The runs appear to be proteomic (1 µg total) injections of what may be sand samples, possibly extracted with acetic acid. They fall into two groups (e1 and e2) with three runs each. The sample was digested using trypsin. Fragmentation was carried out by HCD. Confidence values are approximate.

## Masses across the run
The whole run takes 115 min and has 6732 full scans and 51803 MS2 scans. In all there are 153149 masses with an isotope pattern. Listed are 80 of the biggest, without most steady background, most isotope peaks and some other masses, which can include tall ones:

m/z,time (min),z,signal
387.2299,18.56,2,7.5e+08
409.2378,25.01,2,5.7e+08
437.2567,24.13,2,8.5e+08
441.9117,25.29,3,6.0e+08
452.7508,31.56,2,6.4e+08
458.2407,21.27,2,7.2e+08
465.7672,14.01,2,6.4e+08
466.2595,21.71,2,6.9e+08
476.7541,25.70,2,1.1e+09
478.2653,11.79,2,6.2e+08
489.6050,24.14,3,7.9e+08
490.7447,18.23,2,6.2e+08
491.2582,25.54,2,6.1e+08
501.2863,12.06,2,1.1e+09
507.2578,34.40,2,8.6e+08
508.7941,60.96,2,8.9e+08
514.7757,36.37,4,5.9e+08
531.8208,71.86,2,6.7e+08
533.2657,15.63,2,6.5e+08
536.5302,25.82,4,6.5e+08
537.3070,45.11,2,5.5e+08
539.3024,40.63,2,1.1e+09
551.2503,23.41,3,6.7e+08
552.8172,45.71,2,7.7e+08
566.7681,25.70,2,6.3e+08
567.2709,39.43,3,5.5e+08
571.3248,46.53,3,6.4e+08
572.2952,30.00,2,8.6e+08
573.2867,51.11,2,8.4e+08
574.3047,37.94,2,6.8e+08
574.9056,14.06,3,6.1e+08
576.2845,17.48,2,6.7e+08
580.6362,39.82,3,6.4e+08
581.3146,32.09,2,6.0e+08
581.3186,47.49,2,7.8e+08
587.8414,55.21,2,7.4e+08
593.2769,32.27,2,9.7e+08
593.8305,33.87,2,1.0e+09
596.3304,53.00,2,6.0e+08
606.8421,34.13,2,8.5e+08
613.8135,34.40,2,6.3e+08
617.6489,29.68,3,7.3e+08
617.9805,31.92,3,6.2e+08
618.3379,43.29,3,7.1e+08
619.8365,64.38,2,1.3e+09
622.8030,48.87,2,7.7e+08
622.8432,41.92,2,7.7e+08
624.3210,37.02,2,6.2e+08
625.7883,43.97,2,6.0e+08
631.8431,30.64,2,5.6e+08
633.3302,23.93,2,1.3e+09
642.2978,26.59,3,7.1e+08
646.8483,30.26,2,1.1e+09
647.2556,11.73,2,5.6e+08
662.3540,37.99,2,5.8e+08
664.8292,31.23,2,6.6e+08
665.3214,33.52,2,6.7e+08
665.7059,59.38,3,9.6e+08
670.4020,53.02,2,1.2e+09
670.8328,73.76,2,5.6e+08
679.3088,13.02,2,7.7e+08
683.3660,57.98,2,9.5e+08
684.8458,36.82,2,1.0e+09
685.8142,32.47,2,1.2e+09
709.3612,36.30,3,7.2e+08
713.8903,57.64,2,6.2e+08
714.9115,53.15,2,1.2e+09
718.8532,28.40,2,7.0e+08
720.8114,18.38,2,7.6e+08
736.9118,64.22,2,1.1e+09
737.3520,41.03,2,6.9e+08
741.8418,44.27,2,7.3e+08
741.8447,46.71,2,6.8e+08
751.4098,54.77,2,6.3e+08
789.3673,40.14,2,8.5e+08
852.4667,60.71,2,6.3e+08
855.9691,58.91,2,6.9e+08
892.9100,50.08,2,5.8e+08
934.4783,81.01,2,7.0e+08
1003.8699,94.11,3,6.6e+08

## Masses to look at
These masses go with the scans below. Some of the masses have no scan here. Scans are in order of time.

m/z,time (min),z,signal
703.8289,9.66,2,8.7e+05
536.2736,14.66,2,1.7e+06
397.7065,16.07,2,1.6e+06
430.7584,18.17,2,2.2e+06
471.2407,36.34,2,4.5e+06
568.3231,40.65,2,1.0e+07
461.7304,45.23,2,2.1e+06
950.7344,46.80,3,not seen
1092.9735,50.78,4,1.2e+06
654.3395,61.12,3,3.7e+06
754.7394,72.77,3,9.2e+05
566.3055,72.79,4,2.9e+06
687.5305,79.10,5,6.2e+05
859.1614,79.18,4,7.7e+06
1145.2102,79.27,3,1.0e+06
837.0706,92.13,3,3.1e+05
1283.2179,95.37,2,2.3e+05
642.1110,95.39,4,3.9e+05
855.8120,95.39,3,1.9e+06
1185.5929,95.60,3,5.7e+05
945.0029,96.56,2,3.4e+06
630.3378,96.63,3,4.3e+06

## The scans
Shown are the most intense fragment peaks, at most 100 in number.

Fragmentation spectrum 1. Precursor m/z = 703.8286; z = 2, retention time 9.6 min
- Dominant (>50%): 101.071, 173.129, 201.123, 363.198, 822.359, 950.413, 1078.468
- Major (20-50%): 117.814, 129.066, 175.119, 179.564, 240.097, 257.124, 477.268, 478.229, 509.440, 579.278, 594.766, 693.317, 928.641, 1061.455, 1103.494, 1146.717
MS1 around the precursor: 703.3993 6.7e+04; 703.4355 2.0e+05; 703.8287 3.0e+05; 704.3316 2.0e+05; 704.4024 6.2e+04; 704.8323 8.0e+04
Proposed peptide: SLQQQENTDSTR
Estimated confidence: very high, 99%
Annotated peaks: Q immonium (101.071); a2 (173.129); y1 (175.119); b2 (201.123); internal QQ (257.124); y3 (363.198); y4 (478.229); y5 (579.278); y10-H2O^2+ (594.766); y6 (693.317); y7 (822.359); y8 (950.413); y9-NH3 (1061.455); y9 (1078.468)

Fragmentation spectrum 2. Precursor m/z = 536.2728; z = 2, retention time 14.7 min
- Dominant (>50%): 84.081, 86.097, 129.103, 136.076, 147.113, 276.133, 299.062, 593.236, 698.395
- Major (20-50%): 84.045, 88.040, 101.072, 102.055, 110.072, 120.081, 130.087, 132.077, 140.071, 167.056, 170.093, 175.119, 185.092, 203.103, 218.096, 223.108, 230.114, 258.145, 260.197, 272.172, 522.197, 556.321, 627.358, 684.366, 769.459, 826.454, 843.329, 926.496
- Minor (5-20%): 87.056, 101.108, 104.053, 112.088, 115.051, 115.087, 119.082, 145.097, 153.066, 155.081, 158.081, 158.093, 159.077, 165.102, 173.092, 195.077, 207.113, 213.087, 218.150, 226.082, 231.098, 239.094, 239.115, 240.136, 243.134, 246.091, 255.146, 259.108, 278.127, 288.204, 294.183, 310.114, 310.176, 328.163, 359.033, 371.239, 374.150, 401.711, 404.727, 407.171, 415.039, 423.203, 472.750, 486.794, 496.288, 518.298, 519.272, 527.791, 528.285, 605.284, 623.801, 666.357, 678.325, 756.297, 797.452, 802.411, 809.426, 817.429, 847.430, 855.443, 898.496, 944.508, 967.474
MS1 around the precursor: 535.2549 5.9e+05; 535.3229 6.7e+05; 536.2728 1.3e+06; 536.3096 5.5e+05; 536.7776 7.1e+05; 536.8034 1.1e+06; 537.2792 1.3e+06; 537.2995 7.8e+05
Proposed peptide: NMQAAGQVPR
Estimated confidence: very high, 99%
Annotated peaks: Q-NH3 immonium (84.045); a1 (87.056); Q immonium (101.072); M immonium (104.053); R-NH3 immonium (112.088); y1-NH3 (158.093); y1 (175.119); a2 (218.096); b2 (246.091); y2-NH3 (255.146); y2 (272.172); y3 (371.239); b3 (374.150); y5 (556.321); y6 (627.358); y7 (698.395); y8-NH3 (809.426); y8 (826.454)

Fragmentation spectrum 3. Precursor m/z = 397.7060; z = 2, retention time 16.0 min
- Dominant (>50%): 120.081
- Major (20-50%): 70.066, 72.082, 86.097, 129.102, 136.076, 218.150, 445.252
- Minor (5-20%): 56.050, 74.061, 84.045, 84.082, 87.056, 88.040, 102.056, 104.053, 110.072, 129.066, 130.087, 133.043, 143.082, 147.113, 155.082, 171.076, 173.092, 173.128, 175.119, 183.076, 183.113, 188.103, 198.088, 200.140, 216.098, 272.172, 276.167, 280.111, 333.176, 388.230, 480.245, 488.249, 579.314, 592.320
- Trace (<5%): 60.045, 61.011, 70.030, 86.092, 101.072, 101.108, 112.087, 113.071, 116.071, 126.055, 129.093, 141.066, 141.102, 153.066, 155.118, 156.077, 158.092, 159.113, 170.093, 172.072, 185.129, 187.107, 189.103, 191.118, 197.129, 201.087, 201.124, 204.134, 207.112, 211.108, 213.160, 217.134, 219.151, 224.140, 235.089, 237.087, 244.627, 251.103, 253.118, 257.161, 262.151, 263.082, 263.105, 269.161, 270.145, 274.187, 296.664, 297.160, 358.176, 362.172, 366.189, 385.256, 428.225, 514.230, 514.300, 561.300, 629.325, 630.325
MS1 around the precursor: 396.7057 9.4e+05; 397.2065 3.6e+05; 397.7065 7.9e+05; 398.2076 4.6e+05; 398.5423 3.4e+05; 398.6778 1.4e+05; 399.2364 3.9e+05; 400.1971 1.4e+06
Proposed peptide: NTVFEGK
Estimated confidence: low, 60%
Could also be: NVTFEGK - very low, 15%
The peaks leave doubt about the order of one residue pair.
Annotated peaks, taking the likeliest candidate: V immonium (72.082); T immonium (74.061); E-H2O immonium (84.045); K-NH3 immonium (84.082); a1 (87.056); K immonium (101.108); E immonium (102.056); F immonium (120.081); y1-H2O (129.102); y1-NH3 (130.087); y1 (147.113); y2-NH3 (187.107); a2 (188.103); b2-H2O (198.088); y2 (204.134); b2 (216.098); y3 (333.176); y4 (480.245); y5-H2O (561.300); y5 (579.314)

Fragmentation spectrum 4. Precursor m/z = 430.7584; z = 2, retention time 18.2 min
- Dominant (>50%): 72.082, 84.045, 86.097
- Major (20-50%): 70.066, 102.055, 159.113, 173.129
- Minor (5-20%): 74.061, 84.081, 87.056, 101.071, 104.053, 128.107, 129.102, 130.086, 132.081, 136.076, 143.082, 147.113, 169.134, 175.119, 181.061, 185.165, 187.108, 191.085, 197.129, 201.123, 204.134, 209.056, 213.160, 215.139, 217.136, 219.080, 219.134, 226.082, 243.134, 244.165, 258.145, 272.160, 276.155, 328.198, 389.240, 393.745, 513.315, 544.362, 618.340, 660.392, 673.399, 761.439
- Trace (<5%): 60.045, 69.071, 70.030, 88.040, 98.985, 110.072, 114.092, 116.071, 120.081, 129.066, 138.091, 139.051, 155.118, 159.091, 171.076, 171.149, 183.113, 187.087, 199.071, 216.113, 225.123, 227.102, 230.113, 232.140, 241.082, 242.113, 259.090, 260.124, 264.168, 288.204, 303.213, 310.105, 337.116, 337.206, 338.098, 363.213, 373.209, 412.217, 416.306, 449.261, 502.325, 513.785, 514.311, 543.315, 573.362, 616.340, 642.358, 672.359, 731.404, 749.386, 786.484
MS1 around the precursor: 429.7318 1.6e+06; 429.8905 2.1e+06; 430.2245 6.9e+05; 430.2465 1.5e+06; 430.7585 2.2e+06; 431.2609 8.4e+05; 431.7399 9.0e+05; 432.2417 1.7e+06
Proposed peptide: VTSAILEK
Estimated confidence: very high, 99%
Annotated peaks: S immonium (60.045); V immonium (72.082); T immonium (74.061); E-H2O immonium (84.045); K-NH3 immonium (84.081); L/I immonium (86.097); E immonium (102.055); y1-H2O (129.102); y1-NH3 (130.086); y1 (147.113); a2 (173.129); b2-H2O (183.113); b2 (201.123); internal TSA-H2O (242.113); y2-H2O (258.145); internal TSA (260.124); internal SAI (272.160); y2 (276.155); internal TSAI (373.209); y3 (389.240); y4 (502.325); y5 (573.362); y6 (660.392); y7 (761.439)

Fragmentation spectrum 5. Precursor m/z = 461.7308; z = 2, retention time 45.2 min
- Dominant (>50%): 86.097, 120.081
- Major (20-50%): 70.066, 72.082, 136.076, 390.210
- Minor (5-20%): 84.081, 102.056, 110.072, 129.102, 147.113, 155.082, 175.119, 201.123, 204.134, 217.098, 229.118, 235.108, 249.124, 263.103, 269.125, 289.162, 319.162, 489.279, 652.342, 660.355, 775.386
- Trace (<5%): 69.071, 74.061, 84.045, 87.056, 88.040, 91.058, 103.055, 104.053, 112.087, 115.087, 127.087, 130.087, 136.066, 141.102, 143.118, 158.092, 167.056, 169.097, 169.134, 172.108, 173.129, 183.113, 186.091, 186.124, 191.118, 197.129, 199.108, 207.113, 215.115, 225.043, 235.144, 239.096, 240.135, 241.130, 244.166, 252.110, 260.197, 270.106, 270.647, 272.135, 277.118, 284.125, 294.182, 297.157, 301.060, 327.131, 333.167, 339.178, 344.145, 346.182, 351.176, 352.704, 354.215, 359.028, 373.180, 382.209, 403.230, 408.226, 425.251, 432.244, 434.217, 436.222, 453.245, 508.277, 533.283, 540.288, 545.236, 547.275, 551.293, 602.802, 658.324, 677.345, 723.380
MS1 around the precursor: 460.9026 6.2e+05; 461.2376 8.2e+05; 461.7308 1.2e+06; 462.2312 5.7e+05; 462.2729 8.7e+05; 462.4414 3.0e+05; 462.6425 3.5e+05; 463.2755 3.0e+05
Proposed peptide: FDLDLDGK
Estimated confidence: very high, 99%
Annotated peaks: K-NH3 immonium (84.081); L/I immonium (86.097); D immonium (88.040); F immonium (120.081); y1-H2O (129.102); y1-NH3 (130.087); y1 (147.113); y2-H2O (186.124); y2 (204.134); a2 (235.108); b2 (263.103); y3 (319.162); internal DLD (344.145); y4 (432.244); y5 (547.275); y6 (660.355); y7 (775.386)
Apparently also in the isolation window: FEPGNLAYVTGGR, charge 3, m/z 460.90; its peaks: y1 (175.119); b2 (277.118); y3 (289.162); y4 (390.210); y5 (489.279); b5 (545.236); y6 (652.342); b6 (658.324); y7 (723.380)

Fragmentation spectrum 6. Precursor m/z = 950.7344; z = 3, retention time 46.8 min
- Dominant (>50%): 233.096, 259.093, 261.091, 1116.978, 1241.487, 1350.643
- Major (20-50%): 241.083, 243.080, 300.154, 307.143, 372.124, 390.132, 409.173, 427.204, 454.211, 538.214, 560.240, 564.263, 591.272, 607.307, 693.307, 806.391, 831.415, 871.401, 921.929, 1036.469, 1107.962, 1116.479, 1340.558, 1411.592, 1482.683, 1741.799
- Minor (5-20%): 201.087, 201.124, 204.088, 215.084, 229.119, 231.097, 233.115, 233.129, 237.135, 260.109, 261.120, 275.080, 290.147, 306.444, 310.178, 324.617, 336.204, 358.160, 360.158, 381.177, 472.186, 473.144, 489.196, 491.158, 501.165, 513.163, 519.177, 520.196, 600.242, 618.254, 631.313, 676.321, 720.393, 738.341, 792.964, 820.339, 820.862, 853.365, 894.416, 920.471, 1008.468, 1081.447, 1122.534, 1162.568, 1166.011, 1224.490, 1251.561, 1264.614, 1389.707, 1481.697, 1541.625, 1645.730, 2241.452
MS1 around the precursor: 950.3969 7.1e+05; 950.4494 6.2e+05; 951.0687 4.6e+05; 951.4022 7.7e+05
Proposed peptide: EMEEVC[+57.0215]GGDTPYMSTNELLEHHDR isolated at M+1
Estimated confidence: very high, 99%
Annotated peaks: a2 (233.096); b2-H2O (243.080); b2 (261.091); internal C[+57.0215]GG (275.080); y2 (290.147); internal EEV (358.160); b3-H2O (372.124); b3 (390.132); y3 (427.204); b4-H2O (501.165); b4 (519.177); y4 (564.263); b5-H2O (600.242); y5 (693.307); y6 (806.391); y14^2+ (871.401); y15^2+ (921.929); y18^2+ (1036.469); y19-NH3^2+ (1107.962); y19^2+ (1116.479); y19^2+ iso1 (1116.978); y9 (1162.568); y20^2+ (1166.011); y11 (1350.643); y12 (1481.697); y14 (1741.799)

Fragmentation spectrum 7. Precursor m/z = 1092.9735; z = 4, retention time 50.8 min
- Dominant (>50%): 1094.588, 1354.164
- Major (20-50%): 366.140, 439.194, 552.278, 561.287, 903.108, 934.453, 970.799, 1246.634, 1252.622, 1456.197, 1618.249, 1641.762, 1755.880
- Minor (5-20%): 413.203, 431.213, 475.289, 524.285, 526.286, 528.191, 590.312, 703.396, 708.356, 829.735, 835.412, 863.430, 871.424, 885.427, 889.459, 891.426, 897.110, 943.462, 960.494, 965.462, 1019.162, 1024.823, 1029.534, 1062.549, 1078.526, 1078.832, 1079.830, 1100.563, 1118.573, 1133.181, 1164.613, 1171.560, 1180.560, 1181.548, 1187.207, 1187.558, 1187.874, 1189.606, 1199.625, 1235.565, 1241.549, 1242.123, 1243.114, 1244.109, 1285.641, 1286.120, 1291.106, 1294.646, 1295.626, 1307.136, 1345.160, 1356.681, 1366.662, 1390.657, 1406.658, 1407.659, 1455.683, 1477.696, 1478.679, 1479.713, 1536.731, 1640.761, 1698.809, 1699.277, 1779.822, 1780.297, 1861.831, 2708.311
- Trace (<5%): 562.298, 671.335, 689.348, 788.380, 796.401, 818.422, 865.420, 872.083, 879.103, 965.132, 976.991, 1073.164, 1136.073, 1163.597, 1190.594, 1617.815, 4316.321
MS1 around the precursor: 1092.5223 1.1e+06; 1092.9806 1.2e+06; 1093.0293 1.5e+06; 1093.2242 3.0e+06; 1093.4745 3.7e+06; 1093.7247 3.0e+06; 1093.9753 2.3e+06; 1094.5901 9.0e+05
Proposed peptide: no peptide assigned

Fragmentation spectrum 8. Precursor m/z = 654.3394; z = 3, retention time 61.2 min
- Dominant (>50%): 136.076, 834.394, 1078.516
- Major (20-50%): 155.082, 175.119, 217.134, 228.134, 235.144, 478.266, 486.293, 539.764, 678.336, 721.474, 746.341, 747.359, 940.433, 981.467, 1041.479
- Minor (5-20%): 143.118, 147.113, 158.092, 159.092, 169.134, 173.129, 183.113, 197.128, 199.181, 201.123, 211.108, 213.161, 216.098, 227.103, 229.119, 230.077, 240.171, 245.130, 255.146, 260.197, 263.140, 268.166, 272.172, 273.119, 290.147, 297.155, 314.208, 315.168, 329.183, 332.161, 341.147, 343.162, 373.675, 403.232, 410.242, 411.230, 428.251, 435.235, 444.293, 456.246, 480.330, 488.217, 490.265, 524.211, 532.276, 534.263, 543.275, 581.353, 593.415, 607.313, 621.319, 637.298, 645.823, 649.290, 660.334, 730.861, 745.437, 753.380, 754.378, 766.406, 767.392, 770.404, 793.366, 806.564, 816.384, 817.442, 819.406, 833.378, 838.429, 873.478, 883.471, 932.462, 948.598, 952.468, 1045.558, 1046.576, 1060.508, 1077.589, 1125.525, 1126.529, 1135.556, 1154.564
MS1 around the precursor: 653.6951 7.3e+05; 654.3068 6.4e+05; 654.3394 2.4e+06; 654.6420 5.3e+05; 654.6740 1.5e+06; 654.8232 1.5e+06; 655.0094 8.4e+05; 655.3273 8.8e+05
Proposed peptide: VQSLLN[+0.9840]NIPFSSQEIDR
Estimated confidence: low, 50%
Could also be: VQSLLNN[+0.9840]IPFSSQEIDR - low, 45%
These differ only in where the modification sits.
Annotated peaks, taking the likeliest candidate: y1-NH3 (158.092); y1 (175.119); b2-NH3 (211.108); b2 (228.134); y2-NH3 (273.119); y2 (290.147); b3-H2O (297.155); internal SLL (314.208); b3 (315.168); internal QSL (329.183); internal PFS (332.161); internal LN[+0.9840]N (343.162); y3 (403.232); b4-H2O (410.242); b4-NH3 (411.230); b4 (428.251); internal LLN[+0.9840]N (456.246); y4 (532.276); y9^2+ (539.764); y16^3+ (621.319); y5 (660.334); y6 (747.359); b7-NH3 (753.380); y13^2+ (767.392); b7 (770.404); y7-H2O (816.384); y7 (834.394); y8 (981.467); y9-H2O (1060.508); y9 (1078.516)

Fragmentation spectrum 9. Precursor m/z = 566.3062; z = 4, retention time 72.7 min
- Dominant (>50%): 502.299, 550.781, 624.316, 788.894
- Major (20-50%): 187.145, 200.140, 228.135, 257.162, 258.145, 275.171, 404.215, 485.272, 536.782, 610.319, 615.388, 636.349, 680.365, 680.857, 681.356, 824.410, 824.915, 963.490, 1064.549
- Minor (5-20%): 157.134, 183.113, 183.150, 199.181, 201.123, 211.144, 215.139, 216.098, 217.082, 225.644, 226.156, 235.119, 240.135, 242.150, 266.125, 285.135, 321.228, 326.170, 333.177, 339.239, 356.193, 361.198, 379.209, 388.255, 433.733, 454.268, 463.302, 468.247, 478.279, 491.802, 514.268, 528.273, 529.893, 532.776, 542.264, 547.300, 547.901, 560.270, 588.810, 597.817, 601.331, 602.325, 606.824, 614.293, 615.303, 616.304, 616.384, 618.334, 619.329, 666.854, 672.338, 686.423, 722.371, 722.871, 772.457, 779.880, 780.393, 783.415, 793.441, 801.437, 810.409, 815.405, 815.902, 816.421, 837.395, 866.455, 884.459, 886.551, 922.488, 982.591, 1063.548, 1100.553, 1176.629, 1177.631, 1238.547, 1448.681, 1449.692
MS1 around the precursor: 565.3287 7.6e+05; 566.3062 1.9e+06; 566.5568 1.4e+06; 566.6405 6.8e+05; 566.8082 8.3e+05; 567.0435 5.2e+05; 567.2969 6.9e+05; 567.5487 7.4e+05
Proposed peptide: KPIDFSQFHFITDAINLQK
Estimated confidence: very high, 99%
Annotated peaks: internal PI-CO (183.150); internal IT-CO (187.145); internal IN-CO (200.140); internal PI (211.144); internal IT (215.139); internal SQ (216.098); internal TD (217.082); b2 (226.156); internal IN (228.135); internal LQ (242.150); y2-H2O (257.162); y2-NH3 (258.145); y2 (275.171); internal FH (285.135); b3-H2O (321.228); internal PID (326.170); b3 (339.239); internal NLQ (356.193); y3 (388.255); b4 (454.268); y4-NH3 (485.272); y4 (502.299); b9-NH3^2+ (542.264); b9^2+ (550.781); internal PIDFS (560.270); b5 (601.331); b10-H2O^2+ (615.303); y5 (615.388); b10^2+ (624.316); b11-NH3^2+ (672.338); b11^2+ (680.857); b11^2+ iso1 (681.356); y6 (686.423); b12-H2O^2+ (722.371); b12-NH3^2+ (722.871); b13-H2O^2+ (779.880); b13-NH3^2+ (780.393); b13^2+ (788.894); y7 (801.437); b14-H2O^2+ (815.405); b14-NH3^2+ (815.902); b7 (816.421); b14^2+ (824.410); b14^2+ iso1 (824.915); b8 (963.490); b9 (1100.553)
Apparently also in the isolation window: HQLVSAFTLNTMELIYAGEK, charge 4, m/z 567.05; its peaks: b2 (266.125); y3 (333.177); b3 (379.209); y4 (404.215); b4 (478.279); b6 (636.349); y6 (680.365); b7 (783.415); y7 (793.441); b8 (884.459); y8 (922.488)

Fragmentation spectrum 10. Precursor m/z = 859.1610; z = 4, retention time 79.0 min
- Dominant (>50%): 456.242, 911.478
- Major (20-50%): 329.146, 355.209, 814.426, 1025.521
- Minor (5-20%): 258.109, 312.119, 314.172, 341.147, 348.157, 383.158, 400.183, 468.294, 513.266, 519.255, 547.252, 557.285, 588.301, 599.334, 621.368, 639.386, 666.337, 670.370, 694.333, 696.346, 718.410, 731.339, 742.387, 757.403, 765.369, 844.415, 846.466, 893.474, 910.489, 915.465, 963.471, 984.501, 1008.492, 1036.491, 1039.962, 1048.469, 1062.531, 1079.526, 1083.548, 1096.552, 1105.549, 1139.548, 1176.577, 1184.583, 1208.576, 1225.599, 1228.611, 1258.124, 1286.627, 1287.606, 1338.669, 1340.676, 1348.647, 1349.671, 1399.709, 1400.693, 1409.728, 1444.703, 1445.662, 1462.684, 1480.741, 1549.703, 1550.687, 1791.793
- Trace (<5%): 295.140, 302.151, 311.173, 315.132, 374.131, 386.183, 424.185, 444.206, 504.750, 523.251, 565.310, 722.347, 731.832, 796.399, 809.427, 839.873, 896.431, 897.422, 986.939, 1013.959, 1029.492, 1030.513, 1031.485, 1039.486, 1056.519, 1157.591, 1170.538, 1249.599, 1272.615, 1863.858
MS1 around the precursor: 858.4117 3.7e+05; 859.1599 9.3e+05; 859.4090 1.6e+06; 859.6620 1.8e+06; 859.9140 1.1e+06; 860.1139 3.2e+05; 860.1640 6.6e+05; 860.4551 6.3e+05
Proposed peptide: AQEAFSNGDFDTALTHFTAAIEANPGSAMLHAK
Estimated confidence: very high, 99%
Annotated peaks: internal QE (258.109); b3-NH3 (312.119); internal AIE (314.172); internal EAN (315.132); b3 (329.146); internal EAF (348.157); y3 (355.209); internal SNGD (374.131); b4-NH3 (383.158); internal THF (386.183); b4 (400.183); y9^2+ (456.242); y4 (468.294); y10-NH3^2+ (504.750); y10^2+ (513.266); a5 (519.255); b5 (547.252); y5 (599.334); y6 (670.370); y7 (757.403); y8 (814.426); y9-H2O (893.474); y9 (911.478); y10-NH3 (1008.492); y10 (1025.521); b20-NH3^2+ (1039.962); b20^2+ (1048.469); y11-NH3 (1079.526); y11 (1096.552); y12-NH3 (1208.576); y12 (1225.599); y14 (1409.728); b15-H2O (1550.687)

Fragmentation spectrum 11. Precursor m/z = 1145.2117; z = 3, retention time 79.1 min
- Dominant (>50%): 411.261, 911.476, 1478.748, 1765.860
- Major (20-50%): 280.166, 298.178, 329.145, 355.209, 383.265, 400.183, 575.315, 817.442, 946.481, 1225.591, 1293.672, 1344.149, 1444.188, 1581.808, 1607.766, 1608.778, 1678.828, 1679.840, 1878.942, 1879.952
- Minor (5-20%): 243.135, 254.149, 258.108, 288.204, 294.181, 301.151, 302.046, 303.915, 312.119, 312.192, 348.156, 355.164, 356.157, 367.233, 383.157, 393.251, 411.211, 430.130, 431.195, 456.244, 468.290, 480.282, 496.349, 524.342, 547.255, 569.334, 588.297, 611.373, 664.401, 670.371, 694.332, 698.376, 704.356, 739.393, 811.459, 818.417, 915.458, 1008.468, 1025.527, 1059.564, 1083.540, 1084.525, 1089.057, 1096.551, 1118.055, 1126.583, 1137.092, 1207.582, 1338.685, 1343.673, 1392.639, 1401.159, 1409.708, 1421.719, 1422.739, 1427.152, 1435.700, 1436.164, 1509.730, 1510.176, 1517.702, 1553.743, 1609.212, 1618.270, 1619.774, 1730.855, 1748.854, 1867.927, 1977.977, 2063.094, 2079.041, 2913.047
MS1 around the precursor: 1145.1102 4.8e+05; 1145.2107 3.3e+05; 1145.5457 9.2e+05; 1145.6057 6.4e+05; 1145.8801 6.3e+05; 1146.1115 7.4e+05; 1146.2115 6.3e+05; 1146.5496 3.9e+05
The same neutral mass as scan 10, in a different charge state and at about the same time. Shared peaks include scan 10's y4, y6, y9, y9^2+, y10, y11, y12 and y14.
Proposed peptide: AQEAFSNGDFDTALTHFTAAIEANPGSAMLHAK
Estimated confidence: high, 90%
Annotated peaks: a3 (301.151); b3-NH3 (312.119); b3 (329.145); internal EAF (348.156); y3 (355.209); internal NPGS (356.157); b4-NH3 (383.157); b4 (400.183); y9^2+ (456.244); y4 (468.290); b5 (547.255); y6 (670.371); y7-H2O (739.393); y9 (911.476); y10 (1025.527); y11 (1096.551); y22-NH3^2+ (1118.055); y22^2+ (1126.583); y12-H2O (1207.582); y12 (1225.591); y13 (1338.685); y26^2+ (1343.673); y14 (1409.708); y28-NH3^2+ (1435.700); y28^2+ (1444.188); y29^2+ (1517.702); y16 (1581.808); y31-H2O^2+ (1608.778)
Apparently also in the isolation window: IPTVISAEGQFSLELEGTELR, charge 2, m/z 1145.10; its peaks: y2 (288.204); b3 (312.192); b4 (411.261); b5 (524.342); y5 (575.315); b6 (611.373); y6 (704.356); b8 (811.459); y7 (817.442); y8 (946.481); y9 (1059.564); y11 (1293.672); y12 (1421.719); y13 (1478.748); y15 (1678.828); y16 (1765.860); y17 (1878.942)

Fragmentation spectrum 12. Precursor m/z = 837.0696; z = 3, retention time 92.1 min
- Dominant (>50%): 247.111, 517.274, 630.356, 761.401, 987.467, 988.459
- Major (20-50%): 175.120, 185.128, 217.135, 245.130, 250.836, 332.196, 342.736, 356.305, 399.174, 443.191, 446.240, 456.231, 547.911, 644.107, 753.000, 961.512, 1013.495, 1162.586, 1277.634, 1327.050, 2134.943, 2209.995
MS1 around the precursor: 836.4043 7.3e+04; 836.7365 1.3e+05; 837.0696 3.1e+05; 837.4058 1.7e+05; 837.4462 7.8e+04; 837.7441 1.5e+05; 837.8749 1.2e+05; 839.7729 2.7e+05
Proposed peptide: GGDNVASMALALMDGGSSLMLANNAK isolated at M+1
Estimated confidence: high, 90%
Annotated peaks: internal AL (185.128); y3 (332.196); b5 (443.191); y4 (446.240); y5 (517.274); y6 (630.356); y7 (761.401); y9 (961.512); b11 (987.467); y12 (1162.586); y13 (1277.634)

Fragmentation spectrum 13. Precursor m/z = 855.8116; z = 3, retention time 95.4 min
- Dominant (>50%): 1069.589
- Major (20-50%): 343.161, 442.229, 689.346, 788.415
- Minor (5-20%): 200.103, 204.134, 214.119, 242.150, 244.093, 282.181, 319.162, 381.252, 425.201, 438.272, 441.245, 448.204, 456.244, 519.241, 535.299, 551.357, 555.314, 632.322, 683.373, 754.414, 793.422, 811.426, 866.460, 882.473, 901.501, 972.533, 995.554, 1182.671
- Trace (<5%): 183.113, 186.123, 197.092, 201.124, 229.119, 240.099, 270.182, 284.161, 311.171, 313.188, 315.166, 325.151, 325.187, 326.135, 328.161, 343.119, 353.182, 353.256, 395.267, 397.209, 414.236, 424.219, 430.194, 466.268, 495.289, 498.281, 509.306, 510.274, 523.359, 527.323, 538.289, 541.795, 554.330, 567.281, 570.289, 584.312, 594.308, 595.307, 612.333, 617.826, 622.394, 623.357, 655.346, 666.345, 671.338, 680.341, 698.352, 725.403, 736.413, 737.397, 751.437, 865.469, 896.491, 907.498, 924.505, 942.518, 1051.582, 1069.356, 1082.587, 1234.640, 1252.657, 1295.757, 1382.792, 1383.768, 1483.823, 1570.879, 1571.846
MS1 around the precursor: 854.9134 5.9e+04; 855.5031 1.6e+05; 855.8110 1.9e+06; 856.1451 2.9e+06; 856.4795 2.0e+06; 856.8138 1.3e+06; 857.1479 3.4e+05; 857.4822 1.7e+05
Proposed peptide: VNEVIGAAQLSTSLLPAIVGLAEDGK
Estimated confidence: very high, 98%
Annotated peaks: internal LS-H2O (183.113); a2 (186.123); b2-NH3 (197.092); internal AQ (200.103); internal LS (201.124); y2 (204.134); b2 (214.119); internal EV (229.119); internal QL (242.150); internal NE (244.093); internal VIG (270.182); internal LPA (282.181); internal AQL (313.188); a3 (315.166); y3 (319.162); b3-H2O (325.151); b3-NH3 (326.135); internal GAAQ (328.161); b3 (343.161); internal PAIV (381.252); internal LLPA (395.267); a4 (414.236); b4-H2O (424.219); b4-NH3 (425.201); y4-H2O (430.194); internal PAIVG (438.272); b4 (442.229); y4 (448.204); internal NEVI (456.244); y5 (519.241); y11^2+ (535.299); b5-NH3 (538.289); internal PAIVGL (551.357); b5 (555.314); b6-NH3 (595.307); b6 (612.333); y6 (632.322); b7-NH3 (666.345); y7-H2O (671.338); b7 (683.373); y7 (689.346); b8 (754.414); y8 (788.415); b9 (882.473); y9 (901.501); y10 (972.533); b10 (995.554); y11-H2O (1051.582); y11 (1069.589); b11 (1082.587); y12 (1182.671); b13-H2O (1252.657); y13 (1295.757); y14 (1382.792); y15 (1483.823); y16 (1570.879)

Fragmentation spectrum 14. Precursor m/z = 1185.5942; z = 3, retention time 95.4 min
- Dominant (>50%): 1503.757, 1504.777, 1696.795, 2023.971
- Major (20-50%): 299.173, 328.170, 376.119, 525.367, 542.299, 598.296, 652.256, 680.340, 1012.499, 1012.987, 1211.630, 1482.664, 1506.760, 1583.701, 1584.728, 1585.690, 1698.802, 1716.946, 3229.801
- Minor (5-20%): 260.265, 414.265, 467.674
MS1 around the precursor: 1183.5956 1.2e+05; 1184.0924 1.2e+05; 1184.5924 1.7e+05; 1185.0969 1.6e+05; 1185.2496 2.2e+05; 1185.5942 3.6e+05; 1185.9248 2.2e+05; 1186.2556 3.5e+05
Proposed peptide: not identified

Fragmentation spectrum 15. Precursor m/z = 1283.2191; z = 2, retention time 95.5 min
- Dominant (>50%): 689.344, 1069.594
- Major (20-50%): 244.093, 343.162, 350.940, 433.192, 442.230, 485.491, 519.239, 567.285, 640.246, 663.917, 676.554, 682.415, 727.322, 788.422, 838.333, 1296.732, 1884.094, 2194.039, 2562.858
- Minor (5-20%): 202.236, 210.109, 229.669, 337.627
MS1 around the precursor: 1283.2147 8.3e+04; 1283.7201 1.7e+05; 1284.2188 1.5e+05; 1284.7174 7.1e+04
Same neutral mass as scan 13, at another charge and at about the same time. The peaks in common include scan 13's b3, b4, y5, y7, y8 and y11.
Proposed peptide: VNEVIGAAQLSTSLLPAIVGLAEDGK
Estimated confidence: low, 60%
Annotated peaks: b3 (343.162); b4 (442.230); y5 (519.239); y7 (689.344); y8 (788.422); y11 (1069.594)

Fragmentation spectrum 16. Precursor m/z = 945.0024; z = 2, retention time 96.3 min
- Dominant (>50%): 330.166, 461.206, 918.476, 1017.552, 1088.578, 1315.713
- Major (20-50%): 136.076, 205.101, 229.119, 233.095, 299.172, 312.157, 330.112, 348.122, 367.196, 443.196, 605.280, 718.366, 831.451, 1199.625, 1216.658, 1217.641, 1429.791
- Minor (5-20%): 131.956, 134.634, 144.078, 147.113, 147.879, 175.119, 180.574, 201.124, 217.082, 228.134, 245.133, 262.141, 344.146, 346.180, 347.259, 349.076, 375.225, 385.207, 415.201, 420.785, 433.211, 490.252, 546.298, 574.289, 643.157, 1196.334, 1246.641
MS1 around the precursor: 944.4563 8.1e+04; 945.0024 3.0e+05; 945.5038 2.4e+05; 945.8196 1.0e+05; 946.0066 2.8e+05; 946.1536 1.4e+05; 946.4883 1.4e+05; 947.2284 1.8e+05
Proposed peptide: IDTMIVQAVSLLDDLDK
Estimated confidence: very high, 99%
Annotated peaks: y1 (147.113); a2 (201.124); internal TM-CO (205.101); internal DT (217.082); internal VQ (228.134); b2 (229.119); internal TM (233.095); internal MI (245.133); y2 (262.141); internal VQA (299.172); b3-H2O (312.157); internal DTM-H2O (330.112); b3 (330.166); internal LDD (344.146); internal TMI (346.180); internal DTM (348.122); y3 (375.225); a4 (433.211); b4-H2O (443.196); b4 (461.206); y4 (490.252); a5 (546.298); b5 (574.289); y5 (605.280); y6 (718.366); y7 (831.451); y8 (918.476); y9 (1017.552); y10 (1088.578); y11-NH3 (1199.625); y11 (1216.658); y12 (1315.713)

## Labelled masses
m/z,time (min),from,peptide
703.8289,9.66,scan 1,SLQQQENTDSTR
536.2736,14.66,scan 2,NMQAAGQVPR
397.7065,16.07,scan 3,NTVFEGK (uncertain)
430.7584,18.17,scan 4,VTSAILEK
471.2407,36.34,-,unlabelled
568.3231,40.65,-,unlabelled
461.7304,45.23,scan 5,FDLDLDGK
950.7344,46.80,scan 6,EMEEVC[+57.0215]GGDTPYMSTNELLEHHDR isolated at M+1
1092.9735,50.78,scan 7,unlabelled
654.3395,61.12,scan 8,VQSLLN[+0.9840]NIPFSSQEIDR (site uncertain)
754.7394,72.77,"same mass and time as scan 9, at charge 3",KPIDFSQFHFITDAINLQK
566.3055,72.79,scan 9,KPIDFSQFHFITDAINLQK
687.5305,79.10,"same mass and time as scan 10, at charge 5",AQEAFSNGDFDTALTHFTAAIEANPGSAMLHAK
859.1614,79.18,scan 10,AQEAFSNGDFDTALTHFTAAIEANPGSAMLHAK
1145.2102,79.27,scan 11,AQEAFSNGDFDTALTHFTAAIEANPGSAMLHAK
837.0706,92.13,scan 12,GGDNVASMALALMDGGSSLMLANNAK isolated at M+1
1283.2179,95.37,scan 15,VNEVIGAAQLSTSLLPAIVGLAEDGK (uncertain)
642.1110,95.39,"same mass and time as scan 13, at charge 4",VNEVIGAAQLSTSLLPAIVGLAEDGK
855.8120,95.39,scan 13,VNEVIGAAQLSTSLLPAIVGLAEDGK
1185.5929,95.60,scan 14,unlabelled
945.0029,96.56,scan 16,IDTMIVQAVSLLDDLDK
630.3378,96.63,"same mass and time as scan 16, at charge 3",IDTMIVQAVSLLDDLDK